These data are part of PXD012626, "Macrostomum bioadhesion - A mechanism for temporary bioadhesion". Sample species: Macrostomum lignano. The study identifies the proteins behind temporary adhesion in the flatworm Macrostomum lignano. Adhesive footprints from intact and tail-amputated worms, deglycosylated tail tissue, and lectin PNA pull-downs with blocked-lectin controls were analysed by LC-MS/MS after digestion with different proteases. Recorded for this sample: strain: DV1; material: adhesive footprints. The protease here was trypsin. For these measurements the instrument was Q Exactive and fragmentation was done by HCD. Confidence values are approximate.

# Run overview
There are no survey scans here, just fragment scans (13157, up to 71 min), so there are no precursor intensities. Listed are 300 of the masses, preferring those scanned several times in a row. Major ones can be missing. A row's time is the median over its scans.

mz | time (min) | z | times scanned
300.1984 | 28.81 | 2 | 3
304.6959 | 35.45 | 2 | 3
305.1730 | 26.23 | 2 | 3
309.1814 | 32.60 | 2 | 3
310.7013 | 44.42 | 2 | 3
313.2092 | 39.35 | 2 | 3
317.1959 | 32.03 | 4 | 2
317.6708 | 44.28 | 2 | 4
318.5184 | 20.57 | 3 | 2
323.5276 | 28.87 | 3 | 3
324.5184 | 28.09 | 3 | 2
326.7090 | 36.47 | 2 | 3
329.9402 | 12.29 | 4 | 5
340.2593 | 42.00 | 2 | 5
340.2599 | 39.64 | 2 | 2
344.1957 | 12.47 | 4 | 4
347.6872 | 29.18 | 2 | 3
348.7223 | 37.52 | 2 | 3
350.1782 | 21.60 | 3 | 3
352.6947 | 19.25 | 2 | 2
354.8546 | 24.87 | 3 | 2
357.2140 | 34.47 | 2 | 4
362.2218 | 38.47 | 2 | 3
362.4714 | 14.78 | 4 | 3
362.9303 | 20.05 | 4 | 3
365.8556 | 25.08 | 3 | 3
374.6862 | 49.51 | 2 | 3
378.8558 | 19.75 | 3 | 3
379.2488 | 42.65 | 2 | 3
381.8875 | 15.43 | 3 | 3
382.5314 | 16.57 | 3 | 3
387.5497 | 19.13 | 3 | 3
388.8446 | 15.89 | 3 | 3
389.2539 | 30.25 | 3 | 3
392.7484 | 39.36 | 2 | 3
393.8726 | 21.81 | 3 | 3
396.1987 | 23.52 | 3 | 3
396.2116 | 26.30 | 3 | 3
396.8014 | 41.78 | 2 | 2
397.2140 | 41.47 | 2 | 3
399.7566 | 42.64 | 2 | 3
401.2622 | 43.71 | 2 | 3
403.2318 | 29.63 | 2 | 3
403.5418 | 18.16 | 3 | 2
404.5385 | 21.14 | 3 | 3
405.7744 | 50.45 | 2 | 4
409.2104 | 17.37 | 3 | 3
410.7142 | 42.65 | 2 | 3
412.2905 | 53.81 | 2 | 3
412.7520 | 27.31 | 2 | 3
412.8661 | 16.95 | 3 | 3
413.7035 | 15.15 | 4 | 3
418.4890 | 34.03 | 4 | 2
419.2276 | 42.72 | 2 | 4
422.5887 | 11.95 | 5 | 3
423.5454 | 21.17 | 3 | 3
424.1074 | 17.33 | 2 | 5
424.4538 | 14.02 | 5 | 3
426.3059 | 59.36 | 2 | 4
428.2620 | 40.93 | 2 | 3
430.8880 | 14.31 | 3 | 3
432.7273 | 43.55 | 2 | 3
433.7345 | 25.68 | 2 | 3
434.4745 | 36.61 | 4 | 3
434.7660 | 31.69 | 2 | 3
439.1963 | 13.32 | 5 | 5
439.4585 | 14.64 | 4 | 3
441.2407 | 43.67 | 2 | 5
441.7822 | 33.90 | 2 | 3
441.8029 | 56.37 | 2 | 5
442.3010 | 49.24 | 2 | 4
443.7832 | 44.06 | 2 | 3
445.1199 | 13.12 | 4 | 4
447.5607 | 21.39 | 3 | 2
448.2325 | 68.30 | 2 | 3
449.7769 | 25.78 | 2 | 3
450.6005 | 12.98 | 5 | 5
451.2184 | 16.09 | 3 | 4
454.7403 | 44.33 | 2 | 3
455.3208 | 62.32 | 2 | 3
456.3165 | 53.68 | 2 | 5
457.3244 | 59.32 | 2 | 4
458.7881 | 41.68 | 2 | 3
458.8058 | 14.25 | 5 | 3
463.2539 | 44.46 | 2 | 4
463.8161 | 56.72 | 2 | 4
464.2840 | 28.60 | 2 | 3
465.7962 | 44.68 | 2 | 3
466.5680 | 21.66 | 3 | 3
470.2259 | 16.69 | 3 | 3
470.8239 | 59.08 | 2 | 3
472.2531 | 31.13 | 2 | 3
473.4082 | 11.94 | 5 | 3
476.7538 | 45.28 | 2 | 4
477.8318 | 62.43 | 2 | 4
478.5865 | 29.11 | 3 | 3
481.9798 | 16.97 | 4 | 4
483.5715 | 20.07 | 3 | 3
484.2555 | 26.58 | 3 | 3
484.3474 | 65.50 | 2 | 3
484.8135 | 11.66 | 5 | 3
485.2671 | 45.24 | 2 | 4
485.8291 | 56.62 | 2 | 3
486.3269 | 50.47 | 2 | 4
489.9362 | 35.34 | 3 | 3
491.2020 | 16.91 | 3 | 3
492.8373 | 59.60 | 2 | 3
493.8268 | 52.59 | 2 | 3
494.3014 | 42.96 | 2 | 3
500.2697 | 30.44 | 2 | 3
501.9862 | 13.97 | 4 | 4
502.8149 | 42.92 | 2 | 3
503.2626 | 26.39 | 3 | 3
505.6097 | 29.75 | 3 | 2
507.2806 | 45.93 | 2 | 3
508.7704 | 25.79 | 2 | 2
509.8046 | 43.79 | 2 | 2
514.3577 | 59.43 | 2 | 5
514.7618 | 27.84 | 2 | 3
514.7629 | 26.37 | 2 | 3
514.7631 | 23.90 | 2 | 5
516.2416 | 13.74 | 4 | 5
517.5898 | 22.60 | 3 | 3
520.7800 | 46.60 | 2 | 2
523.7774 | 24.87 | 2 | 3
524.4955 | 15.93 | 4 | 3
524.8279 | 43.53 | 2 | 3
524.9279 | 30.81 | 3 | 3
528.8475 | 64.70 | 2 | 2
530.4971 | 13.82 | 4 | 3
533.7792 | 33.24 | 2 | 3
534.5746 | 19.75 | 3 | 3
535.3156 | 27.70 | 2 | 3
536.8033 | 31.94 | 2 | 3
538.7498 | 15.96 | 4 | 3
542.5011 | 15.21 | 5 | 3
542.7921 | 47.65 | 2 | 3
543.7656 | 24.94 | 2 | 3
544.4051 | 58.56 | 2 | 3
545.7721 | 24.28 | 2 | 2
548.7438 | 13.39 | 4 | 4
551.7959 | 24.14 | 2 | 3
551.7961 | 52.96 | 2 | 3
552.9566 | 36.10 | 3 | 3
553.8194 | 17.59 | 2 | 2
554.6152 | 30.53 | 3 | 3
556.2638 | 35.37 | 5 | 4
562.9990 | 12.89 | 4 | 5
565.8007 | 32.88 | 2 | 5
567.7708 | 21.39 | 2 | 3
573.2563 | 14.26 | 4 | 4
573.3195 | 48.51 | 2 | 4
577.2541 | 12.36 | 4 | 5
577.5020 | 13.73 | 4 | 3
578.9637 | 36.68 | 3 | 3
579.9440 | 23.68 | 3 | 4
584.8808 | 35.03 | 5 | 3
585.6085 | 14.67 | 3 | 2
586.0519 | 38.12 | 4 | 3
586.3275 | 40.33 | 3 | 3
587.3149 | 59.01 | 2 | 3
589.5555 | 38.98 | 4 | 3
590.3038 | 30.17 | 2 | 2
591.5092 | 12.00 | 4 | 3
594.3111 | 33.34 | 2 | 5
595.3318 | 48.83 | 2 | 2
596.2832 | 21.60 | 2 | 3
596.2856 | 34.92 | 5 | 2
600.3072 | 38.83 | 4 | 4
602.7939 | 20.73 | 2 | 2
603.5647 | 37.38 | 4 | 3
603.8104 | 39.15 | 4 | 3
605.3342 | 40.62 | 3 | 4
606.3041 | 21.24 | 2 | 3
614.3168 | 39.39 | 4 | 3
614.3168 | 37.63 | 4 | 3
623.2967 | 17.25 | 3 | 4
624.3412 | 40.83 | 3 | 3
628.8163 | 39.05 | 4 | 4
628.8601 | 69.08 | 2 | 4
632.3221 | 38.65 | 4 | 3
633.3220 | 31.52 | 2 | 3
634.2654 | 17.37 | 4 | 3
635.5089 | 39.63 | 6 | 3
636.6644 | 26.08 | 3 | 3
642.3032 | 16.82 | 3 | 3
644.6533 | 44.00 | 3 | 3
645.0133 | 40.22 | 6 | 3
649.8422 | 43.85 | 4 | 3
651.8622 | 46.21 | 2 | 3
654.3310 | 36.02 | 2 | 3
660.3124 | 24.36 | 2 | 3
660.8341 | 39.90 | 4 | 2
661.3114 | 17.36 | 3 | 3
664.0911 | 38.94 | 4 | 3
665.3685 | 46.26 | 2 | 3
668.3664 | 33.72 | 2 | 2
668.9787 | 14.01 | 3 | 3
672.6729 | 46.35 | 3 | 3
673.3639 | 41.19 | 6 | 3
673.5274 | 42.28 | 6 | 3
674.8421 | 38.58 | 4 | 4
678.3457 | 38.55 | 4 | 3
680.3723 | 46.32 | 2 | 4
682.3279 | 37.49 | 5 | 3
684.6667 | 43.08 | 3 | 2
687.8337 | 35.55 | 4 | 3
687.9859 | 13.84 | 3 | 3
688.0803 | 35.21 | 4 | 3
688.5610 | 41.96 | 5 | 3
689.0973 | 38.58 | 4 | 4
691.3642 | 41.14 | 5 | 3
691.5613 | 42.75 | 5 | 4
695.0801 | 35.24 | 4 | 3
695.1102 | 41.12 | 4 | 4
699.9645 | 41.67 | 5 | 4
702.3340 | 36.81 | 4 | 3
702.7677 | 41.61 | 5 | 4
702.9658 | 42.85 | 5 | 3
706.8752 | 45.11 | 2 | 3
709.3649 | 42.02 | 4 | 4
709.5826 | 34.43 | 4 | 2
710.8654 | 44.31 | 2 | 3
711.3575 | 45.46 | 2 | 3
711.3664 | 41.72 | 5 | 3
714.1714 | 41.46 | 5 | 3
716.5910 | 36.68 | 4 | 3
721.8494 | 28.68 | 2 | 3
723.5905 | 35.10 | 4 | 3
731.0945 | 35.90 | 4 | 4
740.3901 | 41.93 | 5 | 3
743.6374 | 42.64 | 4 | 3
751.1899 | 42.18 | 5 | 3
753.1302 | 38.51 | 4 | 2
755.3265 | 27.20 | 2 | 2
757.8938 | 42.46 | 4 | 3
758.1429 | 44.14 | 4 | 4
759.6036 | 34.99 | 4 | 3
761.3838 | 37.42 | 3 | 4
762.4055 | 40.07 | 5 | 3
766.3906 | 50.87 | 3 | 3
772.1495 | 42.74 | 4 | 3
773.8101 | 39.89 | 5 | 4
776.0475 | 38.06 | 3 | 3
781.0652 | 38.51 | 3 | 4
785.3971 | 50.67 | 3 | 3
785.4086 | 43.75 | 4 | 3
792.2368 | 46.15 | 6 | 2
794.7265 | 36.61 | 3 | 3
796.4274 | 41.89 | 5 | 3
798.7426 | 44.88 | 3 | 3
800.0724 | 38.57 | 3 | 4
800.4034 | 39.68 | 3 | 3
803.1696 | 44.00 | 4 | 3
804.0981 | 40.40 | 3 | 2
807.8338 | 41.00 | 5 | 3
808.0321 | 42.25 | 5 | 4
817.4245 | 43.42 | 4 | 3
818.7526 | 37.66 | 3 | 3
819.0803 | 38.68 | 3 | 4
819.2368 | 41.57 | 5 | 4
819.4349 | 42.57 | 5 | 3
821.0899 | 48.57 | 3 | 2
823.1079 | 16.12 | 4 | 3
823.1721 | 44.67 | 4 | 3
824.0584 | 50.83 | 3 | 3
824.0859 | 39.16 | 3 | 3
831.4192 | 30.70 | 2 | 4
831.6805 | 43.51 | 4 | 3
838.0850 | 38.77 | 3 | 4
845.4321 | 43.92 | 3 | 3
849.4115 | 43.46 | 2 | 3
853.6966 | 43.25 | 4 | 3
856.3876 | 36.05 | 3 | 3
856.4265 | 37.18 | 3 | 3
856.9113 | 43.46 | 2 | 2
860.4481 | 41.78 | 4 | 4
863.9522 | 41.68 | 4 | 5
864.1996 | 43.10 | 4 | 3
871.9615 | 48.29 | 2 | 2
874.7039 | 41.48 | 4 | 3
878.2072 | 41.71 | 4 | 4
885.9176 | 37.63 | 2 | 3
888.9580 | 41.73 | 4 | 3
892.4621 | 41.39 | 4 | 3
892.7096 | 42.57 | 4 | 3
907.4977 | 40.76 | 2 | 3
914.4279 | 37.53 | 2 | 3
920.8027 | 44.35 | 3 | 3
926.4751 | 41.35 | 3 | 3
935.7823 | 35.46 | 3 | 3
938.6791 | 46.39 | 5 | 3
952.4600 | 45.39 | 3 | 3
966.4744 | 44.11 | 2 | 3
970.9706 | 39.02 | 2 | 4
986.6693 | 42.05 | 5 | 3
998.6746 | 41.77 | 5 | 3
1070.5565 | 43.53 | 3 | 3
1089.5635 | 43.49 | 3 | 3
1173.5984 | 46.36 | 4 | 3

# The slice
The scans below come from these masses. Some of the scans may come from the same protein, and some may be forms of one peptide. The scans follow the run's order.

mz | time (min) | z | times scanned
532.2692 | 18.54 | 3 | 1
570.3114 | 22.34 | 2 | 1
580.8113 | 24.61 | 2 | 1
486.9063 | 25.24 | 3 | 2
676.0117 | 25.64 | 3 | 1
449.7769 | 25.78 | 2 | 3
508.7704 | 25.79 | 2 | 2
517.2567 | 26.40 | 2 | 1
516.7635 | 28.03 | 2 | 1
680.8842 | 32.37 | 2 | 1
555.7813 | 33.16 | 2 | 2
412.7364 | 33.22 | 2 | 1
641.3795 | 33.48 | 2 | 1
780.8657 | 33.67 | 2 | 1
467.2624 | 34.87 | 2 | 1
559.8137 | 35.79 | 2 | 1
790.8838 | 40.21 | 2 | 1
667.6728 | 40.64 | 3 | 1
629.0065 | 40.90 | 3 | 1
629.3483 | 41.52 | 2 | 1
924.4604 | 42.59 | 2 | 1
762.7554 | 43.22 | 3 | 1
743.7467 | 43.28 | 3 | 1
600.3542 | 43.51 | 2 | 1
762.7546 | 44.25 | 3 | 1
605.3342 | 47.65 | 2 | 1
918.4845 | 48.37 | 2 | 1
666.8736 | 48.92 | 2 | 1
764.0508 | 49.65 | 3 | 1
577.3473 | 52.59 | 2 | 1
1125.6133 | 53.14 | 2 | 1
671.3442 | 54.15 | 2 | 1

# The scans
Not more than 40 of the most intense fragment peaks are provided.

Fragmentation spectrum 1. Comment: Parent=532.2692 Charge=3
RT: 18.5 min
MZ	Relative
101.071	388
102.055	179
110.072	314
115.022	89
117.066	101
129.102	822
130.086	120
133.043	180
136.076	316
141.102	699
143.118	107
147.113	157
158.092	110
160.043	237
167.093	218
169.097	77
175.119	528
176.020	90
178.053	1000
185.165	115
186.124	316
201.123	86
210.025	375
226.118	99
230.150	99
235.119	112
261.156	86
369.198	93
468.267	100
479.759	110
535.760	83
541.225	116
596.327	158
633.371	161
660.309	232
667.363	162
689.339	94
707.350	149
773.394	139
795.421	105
Sequence: EGKEDLQQAQVH[+57.0215]R
Confidence: 0.90
Matched peaks: 101.07 [imm(Q)], 102.06 [a1], 110.07 [imm(H)], 158.09 [y1-17], 175.12 [y1], 369.20 [y2], 468.27 [y3], 541.23 [b5-18], 596.33 [y4], 667.36 [y5], 795.42 [y6]

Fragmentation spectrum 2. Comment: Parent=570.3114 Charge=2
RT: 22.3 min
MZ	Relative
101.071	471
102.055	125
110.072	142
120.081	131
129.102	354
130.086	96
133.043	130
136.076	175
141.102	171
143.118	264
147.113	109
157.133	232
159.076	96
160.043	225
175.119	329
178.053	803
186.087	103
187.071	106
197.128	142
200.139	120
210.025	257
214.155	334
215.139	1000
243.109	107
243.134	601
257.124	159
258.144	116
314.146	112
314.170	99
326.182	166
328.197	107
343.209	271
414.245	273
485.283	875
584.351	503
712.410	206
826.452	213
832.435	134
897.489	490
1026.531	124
Sequence: IEANQVAAPAR
Confidence: 0.99
Matched peaks: 101.07 [imm(Q)], 102.06 [imm(E)], 175.12 [y1], 186.09 [internal AN], 215.14 [a2], 243.11 [internal NQ], 243.13 [b2], 314.15 [internal ANQ], 314.17 [b3], 326.18 [y3-17], 343.21 [y3], 414.25 [y4], 485.28 [y5], 584.35 [y6], 712.41 [y7], 826.45 [y8], 897.49 [y9], 1026.53 [y10]

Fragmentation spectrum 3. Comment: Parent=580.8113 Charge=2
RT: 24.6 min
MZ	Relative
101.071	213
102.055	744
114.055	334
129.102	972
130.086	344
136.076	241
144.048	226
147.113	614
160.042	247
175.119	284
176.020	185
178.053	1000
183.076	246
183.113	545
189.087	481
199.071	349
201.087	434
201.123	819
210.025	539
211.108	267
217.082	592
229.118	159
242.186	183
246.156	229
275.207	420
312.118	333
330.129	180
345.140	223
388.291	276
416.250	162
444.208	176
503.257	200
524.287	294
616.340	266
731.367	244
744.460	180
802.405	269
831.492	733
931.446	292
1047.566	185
Sequence: [+42.0106]-ASESEQVLKK
Confidence: 0.99
Matched peaks: 101.07 [imm(Q)], 102.06 [imm(E)], 114.06 [b1], 129.10 [y1-18], 130.09 [y1-17], 147.11 [y1], 183.08 [b2-18], 201.09 [b2], 275.21 [y2], 312.12 [b3-18], 330.13 [b3], 345.14 [internal SEQ], 388.29 [y3], 416.25 [y7^2+], 444.21 [internal SEQV], 524.29 [y9^2+], 744.46 [y6], 831.49 [y7], 1047.57 [y9]

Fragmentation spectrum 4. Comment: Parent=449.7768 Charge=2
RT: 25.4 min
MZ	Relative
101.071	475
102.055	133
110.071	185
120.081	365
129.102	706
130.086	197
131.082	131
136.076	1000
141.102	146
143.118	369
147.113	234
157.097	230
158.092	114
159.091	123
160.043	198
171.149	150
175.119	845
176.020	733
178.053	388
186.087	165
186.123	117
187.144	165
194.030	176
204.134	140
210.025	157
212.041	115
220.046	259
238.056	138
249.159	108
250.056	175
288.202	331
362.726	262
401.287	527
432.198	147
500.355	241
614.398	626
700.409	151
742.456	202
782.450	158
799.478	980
Sequence: VGQNVIIR
Confidence: 0.99
Matched peaks: 101.07 [imm(Q)], 129.10 [a2], 157.10 [b2], 158.09 [y1-17], 175.12 [y1], 186.09 [internal GQ], 288.20 [y2], 401.29 [y3], 500.36 [y4], 614.40 [y5], 742.46 [y6], 782.45 [y7-17], 799.48 [y7]

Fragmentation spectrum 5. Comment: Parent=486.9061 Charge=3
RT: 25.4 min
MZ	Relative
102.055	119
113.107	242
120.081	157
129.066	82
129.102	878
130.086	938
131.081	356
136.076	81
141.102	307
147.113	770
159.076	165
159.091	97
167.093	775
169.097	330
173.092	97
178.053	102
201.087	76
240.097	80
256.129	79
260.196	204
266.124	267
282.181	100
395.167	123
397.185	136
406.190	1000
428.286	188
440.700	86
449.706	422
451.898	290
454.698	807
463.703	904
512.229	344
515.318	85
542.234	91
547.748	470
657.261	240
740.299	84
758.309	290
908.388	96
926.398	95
Sequence: SAEQLDSHC[+57.0215]VALK selected as M+1
Confidence: 0.60
Lower-ranked matches: another sequence or form 0.40
Matched peaks: 102.06 [imm(E)], 129.10 [y1-18], 130.09 [y1-17], 131.08 [a2], 147.11 [y1], 159.08 [b2], 260.20 [y2], 512.23 [b5-17]

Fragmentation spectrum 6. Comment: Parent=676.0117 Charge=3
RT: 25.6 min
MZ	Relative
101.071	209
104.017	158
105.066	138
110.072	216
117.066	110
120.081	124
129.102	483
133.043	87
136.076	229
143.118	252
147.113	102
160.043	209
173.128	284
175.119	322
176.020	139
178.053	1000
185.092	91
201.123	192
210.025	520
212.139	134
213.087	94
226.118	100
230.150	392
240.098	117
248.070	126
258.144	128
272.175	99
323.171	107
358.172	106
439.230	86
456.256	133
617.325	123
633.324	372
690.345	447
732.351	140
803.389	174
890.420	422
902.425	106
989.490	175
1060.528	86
Sequence: KAQQPPQSTAVSADEIAER
Confidence: 0.90
Matched peaks: 101.07 [imm(Q)], 175.12 [y1], 258.14 [internal AVS], 323.17 [internal QPP], 358.17 [y3-17], 439.23 [b4-17], 456.26 [b4], 617.33 [y5], 732.35 [y6], 803.39 [y7], 890.42 [y8], 989.49 [y9], 1060.53 [y10]

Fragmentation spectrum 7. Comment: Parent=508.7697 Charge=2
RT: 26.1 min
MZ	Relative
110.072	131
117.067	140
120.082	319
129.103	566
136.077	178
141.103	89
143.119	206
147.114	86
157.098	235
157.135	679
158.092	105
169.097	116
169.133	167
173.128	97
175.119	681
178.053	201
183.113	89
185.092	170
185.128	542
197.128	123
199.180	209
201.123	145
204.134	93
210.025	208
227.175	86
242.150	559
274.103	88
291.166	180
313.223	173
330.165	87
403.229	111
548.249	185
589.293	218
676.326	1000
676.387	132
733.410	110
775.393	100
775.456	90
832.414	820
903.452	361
Sequence: LAGVSGEIDR
Confidence: 0.99
Matched peaks: 129.10 [internal GV-28], 157.10 [internal GV], 157.14 [a2], 158.09 [y1-17], 175.12 [y1], 185.13 [b2], 242.15 [b3], 274.10 [internal SGE], 403.23 [y3], 589.29 [y5], 676.33 [y6], 775.39 [y7], 832.41 [y8], 903.45 [y9]

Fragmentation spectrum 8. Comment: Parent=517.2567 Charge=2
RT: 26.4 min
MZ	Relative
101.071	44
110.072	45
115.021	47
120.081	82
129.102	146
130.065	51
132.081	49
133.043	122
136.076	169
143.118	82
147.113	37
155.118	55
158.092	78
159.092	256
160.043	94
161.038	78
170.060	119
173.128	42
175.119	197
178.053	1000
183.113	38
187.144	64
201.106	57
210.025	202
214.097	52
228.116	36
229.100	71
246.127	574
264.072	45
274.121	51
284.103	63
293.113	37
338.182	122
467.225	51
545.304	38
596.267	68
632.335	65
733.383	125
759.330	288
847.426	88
Sequence: WNTSLQER
Confidence: 0.99
Matched peaks: 101.07 [imm(Q)], 158.09 [y1-17], 159.09 [imm(W)], 175.12 [y1], 284.10 [b2-17], 545.30 [y4], 632.34 [y5], 733.38 [y6], 847.43 [y7]

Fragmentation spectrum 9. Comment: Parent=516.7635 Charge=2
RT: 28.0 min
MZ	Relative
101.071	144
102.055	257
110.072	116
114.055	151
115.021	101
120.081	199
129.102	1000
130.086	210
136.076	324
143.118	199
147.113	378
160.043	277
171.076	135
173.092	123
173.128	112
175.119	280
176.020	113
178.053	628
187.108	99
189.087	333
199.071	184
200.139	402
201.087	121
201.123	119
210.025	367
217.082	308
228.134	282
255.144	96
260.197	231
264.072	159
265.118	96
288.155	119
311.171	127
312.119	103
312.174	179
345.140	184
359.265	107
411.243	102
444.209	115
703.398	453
Compared with scan 3, the neutral mass is about 128.10 Da lighter. The peaks in common include that scan's b1, b2 and y1. Moved by the same mass: scan 3's y3 to 260.20 (y2 here), y7 to 703.40 (y6 here).
Sequence: [+42.0106]-ASESEQVLK
Confidence: 0.99
Matched peaks: 101.07 [imm(Q)], 102.06 [imm(E)], 114.06 [b1], 129.10 [y1-18], 130.09 [y1-17], 147.11 [y1], 173.09 [a2], 201.09 [b2], 260.20 [y2], 312.12 [b3-18], 345.14 [internal SEQ], 359.27 [y3], 444.21 [internal SEQV], 703.40 [y6]

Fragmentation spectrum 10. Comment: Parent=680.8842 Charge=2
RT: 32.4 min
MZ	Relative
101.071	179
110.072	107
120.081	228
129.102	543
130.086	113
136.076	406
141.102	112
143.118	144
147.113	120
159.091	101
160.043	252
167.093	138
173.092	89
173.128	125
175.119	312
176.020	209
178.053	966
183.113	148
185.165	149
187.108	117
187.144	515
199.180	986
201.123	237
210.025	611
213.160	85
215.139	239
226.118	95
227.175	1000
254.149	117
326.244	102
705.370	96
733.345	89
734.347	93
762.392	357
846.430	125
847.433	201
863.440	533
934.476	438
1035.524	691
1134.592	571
Sequence: IIVTATGC[+57.0215]SGIIR
Confidence: 0.99
Matched peaks: 173.09 [internal TA], 173.13 [internal VT-28], 175.12 [y1], 183.11 [internal VT-18], 185.17 [internal IV-28], 199.18 [a2], 201.12 [internal VT], 213.16 [internal IV], 227.18 [b2], 326.24 [b3], 705.37 [y6], 762.39 [y7], 863.44 [y8], 934.48 [y9], 1035.52 [y10], 1134.59 [y11]

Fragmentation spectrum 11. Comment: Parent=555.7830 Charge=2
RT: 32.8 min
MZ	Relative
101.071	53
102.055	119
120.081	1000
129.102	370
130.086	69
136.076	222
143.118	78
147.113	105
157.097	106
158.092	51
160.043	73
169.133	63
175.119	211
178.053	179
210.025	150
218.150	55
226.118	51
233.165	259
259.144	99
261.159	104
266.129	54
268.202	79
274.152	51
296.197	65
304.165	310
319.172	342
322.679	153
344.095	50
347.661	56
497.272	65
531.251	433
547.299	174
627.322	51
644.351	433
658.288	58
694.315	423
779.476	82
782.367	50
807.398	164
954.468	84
Sequence: GVFIYPDGSR
Confidence: 0.99
Matched peaks: 120.08 [imm(F)], 129.10 [a2], 136.08 [imm(Y)], 157.10 [b2], 158.09 [y1-17], 175.12 [y1], 233.17 [internal FI-28], 261.16 [internal FI], 266.13 [y5^2+], 304.17 [b3], 319.17 [y3], 347.66 [y6^2+], 531.25 [y5], 694.32 [y6], 807.40 [y7], 954.47 [y8]

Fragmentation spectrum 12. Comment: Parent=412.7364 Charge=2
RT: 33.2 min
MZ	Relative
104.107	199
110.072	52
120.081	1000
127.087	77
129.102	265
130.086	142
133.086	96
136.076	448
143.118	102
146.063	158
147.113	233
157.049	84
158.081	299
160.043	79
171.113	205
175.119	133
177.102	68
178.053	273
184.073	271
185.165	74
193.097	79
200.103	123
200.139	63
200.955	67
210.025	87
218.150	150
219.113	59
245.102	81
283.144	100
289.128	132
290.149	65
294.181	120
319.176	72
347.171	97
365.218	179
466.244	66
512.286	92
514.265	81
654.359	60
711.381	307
Sequence: IGAAFFAK
Confidence: 0.99
Matched peaks: 120.08 [imm(F)], 129.10 [y1-18], 130.09 [y1-17], 143.12 [a2], 147.11 [y1], 171.11 [b2], 200.10 [internal GAA], 200.14 [y2-18], 218.15 [y2], 219.11 [internal AF], 290.15 [internal AAF], 347.17 [internal GAAF], 365.22 [y3], 512.29 [y4], 654.36 [y6], 711.38 [y7]

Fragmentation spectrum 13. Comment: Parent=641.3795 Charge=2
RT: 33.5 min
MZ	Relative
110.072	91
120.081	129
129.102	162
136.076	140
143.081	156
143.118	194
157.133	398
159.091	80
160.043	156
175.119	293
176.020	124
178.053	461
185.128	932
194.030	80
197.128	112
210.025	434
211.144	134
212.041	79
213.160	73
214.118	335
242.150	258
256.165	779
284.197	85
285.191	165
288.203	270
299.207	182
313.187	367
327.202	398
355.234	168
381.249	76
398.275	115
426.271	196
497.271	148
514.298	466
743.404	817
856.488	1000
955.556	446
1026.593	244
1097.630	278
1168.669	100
Sequence: IAAAVLTQPELR
Confidence: 0.99
Matched peaks: 143.08 [internal AA], 157.13 [a2], 175.12 [y1], 185.13 [b2], 213.16 [internal VL], 214.12 [internal AAA], 242.15 [internal AAV], 256.17 [b3], 284.20 [internal AVL], 288.20 [y2], 299.21 [a4], 313.19 [internal AAAV], 327.20 [b4], 355.23 [internal AAVL], 398.28 [a5], 426.27 [b5], 497.27 [y4-17], 514.30 [y4], 743.40 [y6], 856.49 [y7], 955.56 [y8], 1026.59 [y9], 1097.63 [y10], 1168.67 [y11]

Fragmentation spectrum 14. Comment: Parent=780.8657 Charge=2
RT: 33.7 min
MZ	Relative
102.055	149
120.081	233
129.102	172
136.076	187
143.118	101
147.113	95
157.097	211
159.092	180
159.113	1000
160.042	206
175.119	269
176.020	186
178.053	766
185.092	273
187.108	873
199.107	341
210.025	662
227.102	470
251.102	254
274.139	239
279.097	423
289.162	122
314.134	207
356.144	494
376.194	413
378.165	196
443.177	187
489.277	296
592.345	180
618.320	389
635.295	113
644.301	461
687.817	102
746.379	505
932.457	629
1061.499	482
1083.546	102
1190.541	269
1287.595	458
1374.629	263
Sequence: SVSPEEWQELSNR
Confidence: 0.99
Matched peaks: 102.06 [imm(E)], 157.10 [internal SP-28], 159.09 [imm(W)], 159.11 [a2], 175.12 [y1], 185.09 [internal SP], 187.11 [b2], 199.11 [internal PE-28], 227.10 [internal PE], 274.14 [b3], 289.16 [y2], 314.13 [internal SPE], 356.14 [internal PEE], 376.19 [y3], 443.18 [internal SPEE], 489.28 [y4], 618.32 [y5], 635.30 [y10-18^2+], 644.30 [y10^2+], 687.82 [y11^2+], 746.38 [y6], 932.46 [y7], 1061.50 [y8], 1190.54 [y9], 1287.60 [y10], 1374.63 [y11]

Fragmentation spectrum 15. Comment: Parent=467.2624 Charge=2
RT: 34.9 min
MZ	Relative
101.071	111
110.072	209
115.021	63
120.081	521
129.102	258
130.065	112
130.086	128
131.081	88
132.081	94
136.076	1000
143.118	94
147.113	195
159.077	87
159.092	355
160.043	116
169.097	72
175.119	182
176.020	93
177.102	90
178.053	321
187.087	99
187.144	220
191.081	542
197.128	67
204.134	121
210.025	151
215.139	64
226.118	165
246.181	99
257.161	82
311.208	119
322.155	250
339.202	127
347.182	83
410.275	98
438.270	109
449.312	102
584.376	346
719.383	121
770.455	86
Sequence: YWGPALVK
Confidence: 0.80
Lower-ranked matches: another sequence or form 0.20
Matched peaks: 129.10 [y1-18], 130.09 [y1-17], 136.08 [imm(Y)], 147.11 [y1], 159.09 [imm(W)], 226.12 [internal GPA], 246.18 [y2], 322.16 [a2], 339.20 [internal GPAL], 584.38 [y6], 770.46 [y7]

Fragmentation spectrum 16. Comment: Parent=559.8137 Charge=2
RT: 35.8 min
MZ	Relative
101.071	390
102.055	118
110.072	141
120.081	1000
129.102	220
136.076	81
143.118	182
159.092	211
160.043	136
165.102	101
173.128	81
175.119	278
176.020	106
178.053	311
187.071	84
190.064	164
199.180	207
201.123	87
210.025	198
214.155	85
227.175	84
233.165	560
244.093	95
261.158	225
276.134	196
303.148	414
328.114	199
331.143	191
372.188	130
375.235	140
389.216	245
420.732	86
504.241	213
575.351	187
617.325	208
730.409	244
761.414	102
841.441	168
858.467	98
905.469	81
Sequence: IFQLLDQNK
Confidence: 0.99
Matched peaks: 101.07 [imm(Q)], 120.08 [imm(F)], 129.10 [y1-18], 233.17 [a2], 261.16 [b2], 372.19 [b3-17], 389.22 [b3], 420.73 [y7-18^2+], 504.24 [y4], 617.33 [y5], 730.41 [b6], 841.44 [b7-17], 858.47 [b7]

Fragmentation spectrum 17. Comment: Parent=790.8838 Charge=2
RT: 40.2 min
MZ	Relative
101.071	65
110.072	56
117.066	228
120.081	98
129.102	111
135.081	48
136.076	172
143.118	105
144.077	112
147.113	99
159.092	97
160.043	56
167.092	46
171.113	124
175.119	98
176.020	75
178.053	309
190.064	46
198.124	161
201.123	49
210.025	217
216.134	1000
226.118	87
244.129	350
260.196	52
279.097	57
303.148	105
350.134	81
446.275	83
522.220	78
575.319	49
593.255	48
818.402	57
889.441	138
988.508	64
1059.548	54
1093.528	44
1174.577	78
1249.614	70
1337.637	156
Sequence: [+57.0215]-SVYDAVANEEWLK
Confidence: 0.70
Lower-ranked matches: another sequence or form 0.30
Matched peaks: 117.07 [a1], 129.10 [y1-18], 136.08 [imm(Y)], 143.12 [internal AV-28], 147.11 [y1], 159.09 [imm(W)], 171.11 [internal AV], 216.13 [a2], 226.12 [b2-18], 244.13 [b2], 260.20 [y2], 279.10 [internal YD], 350.13 [internal YDA], 446.28 [y3], 522.22 [b4], 575.32 [y4], 593.26 [b5], 818.40 [y6], 889.44 [y7], 988.51 [y8], 1059.55 [y9], 1174.58 [y10], 1337.64 [y11]

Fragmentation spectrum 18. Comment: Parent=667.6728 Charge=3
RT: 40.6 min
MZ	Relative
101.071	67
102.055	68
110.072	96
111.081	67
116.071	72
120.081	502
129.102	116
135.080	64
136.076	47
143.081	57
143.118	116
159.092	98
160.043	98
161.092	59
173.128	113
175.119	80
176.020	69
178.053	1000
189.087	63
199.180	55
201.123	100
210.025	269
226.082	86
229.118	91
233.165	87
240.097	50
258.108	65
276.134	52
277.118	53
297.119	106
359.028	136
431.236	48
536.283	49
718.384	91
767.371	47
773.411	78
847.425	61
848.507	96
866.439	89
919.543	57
Sequence: VDHALLLDFEESSLQQR selected as M+1
Confidence: 0.75
Lower-ranked matches: another sequence or form 0.25
Matched peaks: 101.07 [imm(Q)], 102.06 [imm(E)], 110.07 [imm(H)], 120.08 [imm(F)], 175.12 [y1], 431.24 [y3], 536.28 [b5], 718.38 [y6], 847.43 [y7]

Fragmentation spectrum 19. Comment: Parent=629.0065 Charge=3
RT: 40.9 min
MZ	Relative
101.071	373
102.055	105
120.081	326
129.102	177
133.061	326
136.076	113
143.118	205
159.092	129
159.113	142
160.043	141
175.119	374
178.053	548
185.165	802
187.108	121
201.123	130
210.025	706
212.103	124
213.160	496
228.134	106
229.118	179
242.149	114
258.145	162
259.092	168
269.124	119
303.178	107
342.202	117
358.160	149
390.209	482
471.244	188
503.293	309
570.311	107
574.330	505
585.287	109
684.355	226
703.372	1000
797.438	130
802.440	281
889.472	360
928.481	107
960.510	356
Sequence: LVEEVGGIQASVEALSQR
Confidence: 0.99
Matched peaks: 101.07 [imm(Q)], 102.06 [imm(E)], 159.11 [internal SV-28], 175.12 [y1], 185.17 [a2], 187.11 [internal SV], 201.12 [internal LS], 213.16 [b2], 228.13 [internal GGI], 229.12 [internal VE], 242.15 [internal IQ], 258.15 [internal ASV], 259.09 [internal EE], 303.18 [y2], 342.20 [b3], 358.16 [internal VEE], 390.21 [y3], 471.24 [b4], 503.29 [y4], 570.31 [b5], 574.33 [y5], 684.36 [b7], 703.37 [y6], 797.44 [b8], 802.44 [y7], 889.47 [y8], 960.51 [y9]

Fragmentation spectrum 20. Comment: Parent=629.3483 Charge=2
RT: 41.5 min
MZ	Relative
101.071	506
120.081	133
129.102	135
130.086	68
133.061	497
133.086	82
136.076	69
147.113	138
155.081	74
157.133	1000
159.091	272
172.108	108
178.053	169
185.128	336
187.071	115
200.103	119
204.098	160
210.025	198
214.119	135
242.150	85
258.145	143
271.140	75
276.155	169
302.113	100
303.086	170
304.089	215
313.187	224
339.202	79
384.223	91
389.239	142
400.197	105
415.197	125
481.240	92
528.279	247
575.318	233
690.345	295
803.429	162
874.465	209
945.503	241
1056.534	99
Sequence: AIQAAIDWLEK
Confidence: 0.90
Matched peaks: 101.07 [imm(Q)], 129.10 [y1-18], 130.09 [y1-17], 147.11 [y1], 157.13 [a2], 159.09 [imm(W)], 172.11 [internal QA-28], 185.13 [b2], 200.10 [internal QA], 242.15 [internal IQ], 258.15 [y2-18], 271.14 [internal QAA], 276.16 [y2], 302.11 [internal DW], 313.19 [b3], 384.22 [b4], 389.24 [y3], 415.20 [internal IDW], 528.28 [y9-18^2+], 575.32 [y4], 690.35 [y5], 803.43 [y6], 874.47 [y7], 945.50 [y8], 1056.53 [y9-17]

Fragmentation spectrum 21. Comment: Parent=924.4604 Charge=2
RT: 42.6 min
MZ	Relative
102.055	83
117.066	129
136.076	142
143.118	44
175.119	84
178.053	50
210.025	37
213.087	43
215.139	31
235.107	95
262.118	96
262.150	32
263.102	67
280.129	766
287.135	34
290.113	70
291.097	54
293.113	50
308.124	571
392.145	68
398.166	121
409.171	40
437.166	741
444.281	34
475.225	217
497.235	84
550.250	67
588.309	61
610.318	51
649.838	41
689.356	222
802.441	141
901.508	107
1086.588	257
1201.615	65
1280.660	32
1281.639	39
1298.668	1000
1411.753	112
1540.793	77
Sequence: unknown

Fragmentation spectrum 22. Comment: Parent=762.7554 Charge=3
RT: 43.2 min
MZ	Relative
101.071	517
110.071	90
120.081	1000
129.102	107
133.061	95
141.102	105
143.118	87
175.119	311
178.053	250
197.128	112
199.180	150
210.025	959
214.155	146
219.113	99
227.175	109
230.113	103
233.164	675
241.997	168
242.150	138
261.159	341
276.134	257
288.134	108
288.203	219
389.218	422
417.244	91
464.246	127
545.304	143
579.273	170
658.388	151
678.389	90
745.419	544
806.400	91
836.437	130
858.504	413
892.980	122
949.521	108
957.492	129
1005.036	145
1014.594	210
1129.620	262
Sequence: IFQLLDQNK[+57.0215]DGVISLQELR
Confidence: 0.45
Lower-ranked matches: IFQLLD[+57.0215]QNKDGVISLQELR 0.30; another sequence or form 0.25
The fragments leave the site open.
Matched peaks (top candidate): 101.07 [imm(Q)], 120.08 [imm(F)], 175.12 [y1], 199.18 [internal LL-28], 214.16 [internal QL-28], 227.18 [internal LL], 233.16 [a2], 242.15 [internal QL], 261.16 [b2], 276.13 [internal FQ], 288.20 [y2], 389.22 [b3], 417.24 [y3], 545.30 [y4], 658.39 [y5], 745.42 [y6], 836.44 [y14^2+], 858.50 [y7], 892.98 [y15^2+], 949.52 [y16^2+], 1005.04 [y17-17^2+], 1014.59 [y9], 1129.62 [y10]

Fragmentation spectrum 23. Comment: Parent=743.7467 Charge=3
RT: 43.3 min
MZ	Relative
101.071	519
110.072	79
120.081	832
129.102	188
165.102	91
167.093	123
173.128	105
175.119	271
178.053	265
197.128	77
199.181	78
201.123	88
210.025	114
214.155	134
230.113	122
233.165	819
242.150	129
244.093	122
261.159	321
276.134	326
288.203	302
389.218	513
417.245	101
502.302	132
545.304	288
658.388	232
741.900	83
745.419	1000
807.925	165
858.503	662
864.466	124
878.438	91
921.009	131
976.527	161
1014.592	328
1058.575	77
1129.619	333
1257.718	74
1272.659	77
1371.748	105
Sequence: IFQLLDQNKDGVISLQELR
Confidence: 0.99
Matched peaks: 101.07 [imm(Q)], 120.08 [imm(F)], 173.13 [internal IS-28], 175.12 [y1], 201.12 [internal IS], 214.16 [internal QL-28], 233.17 [a2], 242.15 [internal QL], 244.09 [internal DQ], 261.16 [b2], 276.13 [internal FQ], 288.20 [y2], 389.22 [b3], 417.25 [y3], 502.30 [b4], 545.30 [y4], 658.39 [y5], 741.90 [y13-17^2+], 745.42 [y6], 807.93 [y14^2+], 858.50 [y7], 864.47 [y15^2+], 921.01 [y16^2+], 976.53 [y17-17^2+], 1014.59 [y9], 1058.58 [y18^2+], 1129.62 [y10], 1257.72 [y11], 1272.66 [b11]

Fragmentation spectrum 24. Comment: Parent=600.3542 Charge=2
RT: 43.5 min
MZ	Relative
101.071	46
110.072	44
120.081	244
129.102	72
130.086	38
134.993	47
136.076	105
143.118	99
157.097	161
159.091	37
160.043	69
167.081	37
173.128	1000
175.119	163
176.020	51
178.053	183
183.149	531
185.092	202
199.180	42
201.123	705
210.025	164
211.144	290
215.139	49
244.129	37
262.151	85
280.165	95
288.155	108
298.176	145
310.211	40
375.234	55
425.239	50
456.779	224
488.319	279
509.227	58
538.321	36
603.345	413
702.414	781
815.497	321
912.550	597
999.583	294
Sequence: SLSPIVDLISR
Confidence: 0.99
Matched peaks: 157.10 [internal SP-28], 167.08 [internal SP-18], 173.13 [a2], 175.12 [y1], 183.15 [internal PI-28], 185.09 [internal SP], 201.12 [b2], 211.14 [internal PI], 262.15 [y2], 280.17 [internal LSP-18], 288.16 [b3], 298.18 [internal LSP], 310.21 [internal PIV], 375.23 [y3], 425.24 [internal PIVD], 456.78 [y8^2+], 488.32 [y4], 538.32 [internal PIVDL], 603.35 [y5], 702.41 [y6], 815.50 [y7], 912.55 [y8], 999.58 [y9]

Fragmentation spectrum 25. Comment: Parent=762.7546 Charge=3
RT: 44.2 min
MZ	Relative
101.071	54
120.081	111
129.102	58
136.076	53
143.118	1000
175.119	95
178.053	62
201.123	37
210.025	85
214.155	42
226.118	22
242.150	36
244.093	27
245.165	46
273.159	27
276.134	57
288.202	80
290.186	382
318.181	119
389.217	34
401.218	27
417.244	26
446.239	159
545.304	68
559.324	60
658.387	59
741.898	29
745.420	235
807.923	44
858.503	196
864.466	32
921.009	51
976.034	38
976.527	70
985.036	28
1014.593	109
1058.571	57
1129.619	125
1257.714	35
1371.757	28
Relative to scan 23, this peptide measures about 57.02 Da heavier. Recurring here: that scan's y7, y9, y10, y11, y14^2+, y15^2+, y16^2+ and y18^2+. Shifted by that mass: scan 23's b2 to 318.18, b3 to 446.24, b4 to 559.32.
Sequence: [+57.0215]-IFQLLDQNKDGVISLQELR
Confidence: 0.85
Lower-ranked matches: another sequence or form 0.15
Matched peaks: 101.07 [imm(Q)], 120.08 [imm(F)], 143.12 [a1], 175.12 [y1], 201.12 [internal IS], 214.16 [internal QL-28], 242.15 [internal QL], 244.09 [internal DQ], 276.13 [internal FQ], 288.20 [y2], 290.19 [a2], 318.18 [b2], 389.22 [internal FQL], 417.24 [y3], 446.24 [b3], 545.30 [y4], 559.32 [b4], 658.39 [y5], 741.90 [y13-17^2+], 745.42 [y6], 807.92 [y14^2+], 858.50 [y7], 864.47 [y15^2+], 921.01 [y16^2+], 976.03 [y17-18^2+], 976.53 [y17-17^2+], 985.04 [y17^2+], 1014.59 [y9], 1058.57 [y18^2+], 1129.62 [y10], 1257.71 [y11], 1371.76 [y12]

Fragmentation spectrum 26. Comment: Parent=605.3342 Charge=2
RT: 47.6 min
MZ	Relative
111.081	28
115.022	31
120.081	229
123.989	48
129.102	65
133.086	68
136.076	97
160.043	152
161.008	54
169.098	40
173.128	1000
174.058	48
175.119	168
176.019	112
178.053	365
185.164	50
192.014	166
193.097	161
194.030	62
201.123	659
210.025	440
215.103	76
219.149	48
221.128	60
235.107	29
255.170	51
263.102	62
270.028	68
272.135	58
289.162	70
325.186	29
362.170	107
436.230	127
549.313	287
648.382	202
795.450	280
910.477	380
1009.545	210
Sequence: SLVDFVLFNR
Confidence: 0.99
Matched peaks: 120.08 [imm(F)], 173.13 [a2], 175.12 [y1], 201.12 [b2], 215.10 [internal VD], 235.11 [internal DF-28], 263.10 [internal DF], 272.14 [y2-17], 289.16 [y2], 362.17 [internal VDF], 436.23 [y3], 549.31 [y4], 648.38 [y5], 795.45 [y6], 910.48 [y7], 1009.55 [y8]

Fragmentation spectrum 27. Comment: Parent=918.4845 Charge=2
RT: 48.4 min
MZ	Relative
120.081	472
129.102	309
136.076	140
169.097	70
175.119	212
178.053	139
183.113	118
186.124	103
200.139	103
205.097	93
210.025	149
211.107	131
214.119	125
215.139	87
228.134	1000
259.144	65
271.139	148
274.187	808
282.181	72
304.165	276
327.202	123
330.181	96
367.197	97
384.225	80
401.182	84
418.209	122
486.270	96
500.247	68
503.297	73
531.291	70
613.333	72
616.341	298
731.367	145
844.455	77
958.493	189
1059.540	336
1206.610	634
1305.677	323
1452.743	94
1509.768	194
Sequence: LNVGFVFTNLDLNDVR
Confidence: 0.99
Matched peaks: 120.08 [imm(F)], 175.12 [y1], 186.12 [internal NV-28], 200.14 [a2], 205.10 [internal GF], 211.11 [b2-17], 214.12 [internal NV], 228.13 [b2], 271.14 [internal NVG], 274.19 [y2], 304.17 [internal VGF], 327.20 [b3], 367.20 [b4-17], 384.23 [b4], 418.21 [internal NVGF], 503.30 [a5], 531.29 [b5], 613.33 [b6-17], 616.34 [y5], 731.37 [y6], 844.46 [y7], 958.49 [y8], 1059.54 [y9], 1206.61 [y10], 1305.68 [y11], 1452.74 [y12], 1509.77 [y13]

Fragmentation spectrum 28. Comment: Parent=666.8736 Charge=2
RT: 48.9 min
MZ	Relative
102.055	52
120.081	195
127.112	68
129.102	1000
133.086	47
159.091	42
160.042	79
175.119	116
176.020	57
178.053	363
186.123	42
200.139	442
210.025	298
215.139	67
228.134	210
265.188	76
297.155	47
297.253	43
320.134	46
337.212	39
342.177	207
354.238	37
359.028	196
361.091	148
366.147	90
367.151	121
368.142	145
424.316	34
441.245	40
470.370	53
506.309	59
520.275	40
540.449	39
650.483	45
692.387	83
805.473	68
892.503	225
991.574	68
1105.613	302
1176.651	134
Sequence: [+57.0215]-VANVSLWALFR
Confidence: 0.85
Lower-ranked matches: another sequence or form 0.15
Matched peaks: 120.08 [imm(F)], 129.10 [a1], 159.09 [imm(W)], 175.12 [y1], 200.14 [a2], 228.13 [b2], 342.18 [b3], 441.25 [b4], 506.31 [y4], 692.39 [y5], 805.47 [y6], 892.50 [y7], 991.57 [y8], 1105.61 [y9], 1176.65 [y10]

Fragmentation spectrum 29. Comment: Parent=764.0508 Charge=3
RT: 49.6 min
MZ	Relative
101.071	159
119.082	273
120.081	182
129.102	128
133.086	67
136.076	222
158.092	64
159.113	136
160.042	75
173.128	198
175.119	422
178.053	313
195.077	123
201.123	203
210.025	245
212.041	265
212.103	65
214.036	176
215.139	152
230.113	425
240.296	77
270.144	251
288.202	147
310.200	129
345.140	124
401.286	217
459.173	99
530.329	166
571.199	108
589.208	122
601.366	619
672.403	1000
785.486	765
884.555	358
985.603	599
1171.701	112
Sequence: TQDDEVGDGTTSVTVLAAELLR
Confidence: 0.99
Matched peaks: 101.07 [imm(Q)], 158.09 [y1-17], 173.13 [internal VT-28], 175.12 [y1], 201.12 [internal VT], 212.10 [b2-18], 230.11 [b2], 288.20 [y2], 345.14 [b3], 401.29 [y3], 459.17 [internal DDEV], 530.33 [y4], 571.20 [b5-18], 589.21 [b5], 601.37 [y5], 672.40 [y6], 785.49 [y7], 884.56 [y8], 985.60 [y9], 1171.70 [y11]

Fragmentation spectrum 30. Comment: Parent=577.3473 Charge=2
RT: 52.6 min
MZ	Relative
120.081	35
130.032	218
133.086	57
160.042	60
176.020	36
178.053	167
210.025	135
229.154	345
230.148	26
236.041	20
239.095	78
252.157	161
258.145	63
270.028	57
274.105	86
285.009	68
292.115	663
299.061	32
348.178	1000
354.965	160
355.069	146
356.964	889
Sequence: no reliable match

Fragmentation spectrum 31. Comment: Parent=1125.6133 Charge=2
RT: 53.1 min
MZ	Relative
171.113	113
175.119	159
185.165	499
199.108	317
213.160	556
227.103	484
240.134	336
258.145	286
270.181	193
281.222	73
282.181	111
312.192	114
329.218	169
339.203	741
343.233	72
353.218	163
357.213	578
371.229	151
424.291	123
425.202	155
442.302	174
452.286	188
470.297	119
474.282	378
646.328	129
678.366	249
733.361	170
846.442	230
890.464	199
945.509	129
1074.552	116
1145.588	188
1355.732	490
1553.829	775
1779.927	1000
Sequence: VIGSLPEPTPLAEVISGDWIR selected as M+1
Confidence: 0.99
Matched peaks: 171.11 [internal IG], 175.12 [y1], 185.17 [a2], 199.11 [internal PT], 213.16 [b2], 227.10 [internal PE], 240.13 [internal IGS-18], 258.15 [internal IGS], 270.18 [b3], 282.18 [internal PLA], 312.19 [internal TPL], 329.22 [a4], 339.20 [b4-18], 357.21 [b4], 371.23 [internal IGSL], 425.20 [internal PEPT], 442.30 [a5], 452.29 [b5-18], 470.30 [b5], 474.28 [y3], 646.33 [y5], 678.37 [y12^2+], 733.36 [y6], 846.44 [y7], 890.46 [y16^2+], 945.51 [y8], 1074.55 [y9], 1145.59 [y10], 1355.73 [y12], 1553.83 [y14], 1779.93 [y16]

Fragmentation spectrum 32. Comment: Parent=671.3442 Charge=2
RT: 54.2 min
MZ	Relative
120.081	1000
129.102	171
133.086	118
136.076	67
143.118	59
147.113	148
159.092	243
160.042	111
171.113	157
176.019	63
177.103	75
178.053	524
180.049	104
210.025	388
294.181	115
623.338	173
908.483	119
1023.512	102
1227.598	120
Sequence: IGFDWVTDLFK selected as M+1
Confidence: 0.90
Matched peaks: 120.08 [imm(F)], 129.10 [y1-18], 143.12 [a2], 147.11 [y1], 159.09 [imm(W)], 171.11 [b2], 294.18 [y2], 623.34 [y5], 908.48 [y7], 1023.51 [y8], 1227.60 [y10]

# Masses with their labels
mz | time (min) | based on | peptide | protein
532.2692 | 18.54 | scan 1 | EGKEDLQQAQVH[+57.0215]R | Small ribosomal subunit protein uS10 (A0A1I8I2Q5)
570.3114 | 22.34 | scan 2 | IEANQVAAPAR | 60S acidic ribosomal protein P0 (A0A1I8IMU8)
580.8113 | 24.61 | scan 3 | [+42.0106]-ASESEQVLKK | EF-hand domain-containing protein (A0A267H1V9)
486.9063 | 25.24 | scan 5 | SAEQLDSHC[+57.0215]VALK selected as M+1 (uncertain) | Tektin (A0A267DYJ2), if the peptide is right
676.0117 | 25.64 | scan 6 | KAQQPPQSTAVSADEIAER | Stathmin (A0A267GXX2)
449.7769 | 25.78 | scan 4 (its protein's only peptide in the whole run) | VGQNVIIR | WSC domain-containing protein (A0A1I8GCU5) (rests on one peptide)
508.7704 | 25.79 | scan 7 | LAGVSGEIDR | Tektin (A0A267DYJ2)
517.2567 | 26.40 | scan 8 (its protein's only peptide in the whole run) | WNTSLQER | Uncharacterized protein (A0A267G3E5) (rests on one peptide)
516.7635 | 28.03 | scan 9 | [+42.0106]-ASESEQVLK | EF-hand domain-containing protein (A0A267H1V9)
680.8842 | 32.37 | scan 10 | IIVTATGC[+57.0215]SGIIR | Adenosylhomocysteinase (A0A267DL78)
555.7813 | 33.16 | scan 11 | GVFIYPDGSR | UBA domain-containing protein (A0A1I8HE14)
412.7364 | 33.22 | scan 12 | IGAAFFAK | Aspartate aminotransferase (A0A267DMS9)
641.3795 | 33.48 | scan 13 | IAAAVLTQPELR | Aspartate aminotransferase (A0A267DMS9)
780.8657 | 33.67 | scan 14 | SVSPEEWQELSNR | Tektin (A0A267DYJ2)
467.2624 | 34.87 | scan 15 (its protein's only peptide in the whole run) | YWGPALVK (uncertain) | Transporter (A0A1I8H343), if the peptide is right (rests on one peptide)
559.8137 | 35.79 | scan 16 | IFQLLDQNK | EF-hand domain-containing protein (A0A267H1V9)
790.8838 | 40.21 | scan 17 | [+57.0215]-SVYDAVANEEWLK (uncertain) | Malate dehydrogenase (A0A1I8HCV7), if the peptide is right
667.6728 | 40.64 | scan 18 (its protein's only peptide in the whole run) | VDHALLLDFEESSLQQR selected as M+1 (uncertain) | Adenylate kinase (A0A267EG00), if the peptide is right (rests on one peptide)
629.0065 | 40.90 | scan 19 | LVEEVGGIQASVEALSQR | Tektin (A0A267DYJ2)
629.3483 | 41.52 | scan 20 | AIQAAIDWLEK | BiP (A0A1I8H5I1)
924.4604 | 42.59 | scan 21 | unlabelled | -
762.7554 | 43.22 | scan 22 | IFQLLDQNK[+57.0215]DGVISLQELR (only a guess) | EF-hand domain-containing protein (A0A267H1V9), if the peptide is right
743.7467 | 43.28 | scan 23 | IFQLLDQNKDGVISLQELR | EF-hand domain-containing protein (A0A267H1V9)
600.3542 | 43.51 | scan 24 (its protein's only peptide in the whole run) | SLSPIVDLISR | BTB domain-containing protein (A0A267F938) (rests on one peptide)
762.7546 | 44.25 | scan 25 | [+57.0215]-IFQLLDQNKDGVISLQELR | EF-hand domain-containing protein (A0A267H1V9)
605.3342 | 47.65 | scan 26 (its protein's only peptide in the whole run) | SLVDFVLFNR | Adenylate kinase (A0A267EG00) (rests on one peptide)
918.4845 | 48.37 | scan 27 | LNVGFVFTNLDLNDVR | 60S acidic ribosomal protein P0 (A0A1I8IMU8)
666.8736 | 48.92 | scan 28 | [+57.0215]-VANVSLWALFR | Small ribosomal subunit protein uS12 (A0A1I8J964)
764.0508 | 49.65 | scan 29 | TQDDEVGDGTTSVTVLAAELLR | Uncharacterized protein (A0A267GUD8)
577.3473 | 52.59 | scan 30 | unlabelled | -
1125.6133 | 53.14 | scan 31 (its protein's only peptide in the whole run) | VIGSLPEPTPLAEVISGDWIR selected as M+1 | BTB domain-containing protein (A0A267F938) (rests on one peptide)
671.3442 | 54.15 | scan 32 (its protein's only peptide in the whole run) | IGFDWVTDLFK selected as M+1 | Uncharacterized protein (A0A267GFN8) (rests on one peptide)

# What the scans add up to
- Scans 2 and 27: 2 peptides of 60S acidic ribosomal protein P0 (A0A1I8IMU8). These scans cover residues 84-99 and 102-112 of its 315 residues.
- Scans 3, 9, 16, 23 and 25: 4 peptides of EF-hand domain-containing protein (BOX15_Mlig030782g1, A0A267H1V9). These scans cover residues 2-11 and 87-105 of its 153 residues. Scan 22 may belong here too.
- Scans 7, 14 and 19: 3 peptides of Tektin (BOX15_Mlig028559g3, A0A267DYJ2). These scans cover residues 89-98, 219-231 and 345-362 of its 410 residues. Scan 5 may belong here too.
- Scans 12 and 13: 2 peptides of Aspartate aminotransferase (BOX15_Mlig003462g3, A0A267DMS9). These scans cover residues 136-143 and 321-332 of its 425 residues.
- Scans 24 and 31: 2 peptides of BTB domain-containing protein (BOX15_Mlig013387g1, A0A267F938). These scans cover residues 122-132 and 309-329 of its 600 residues.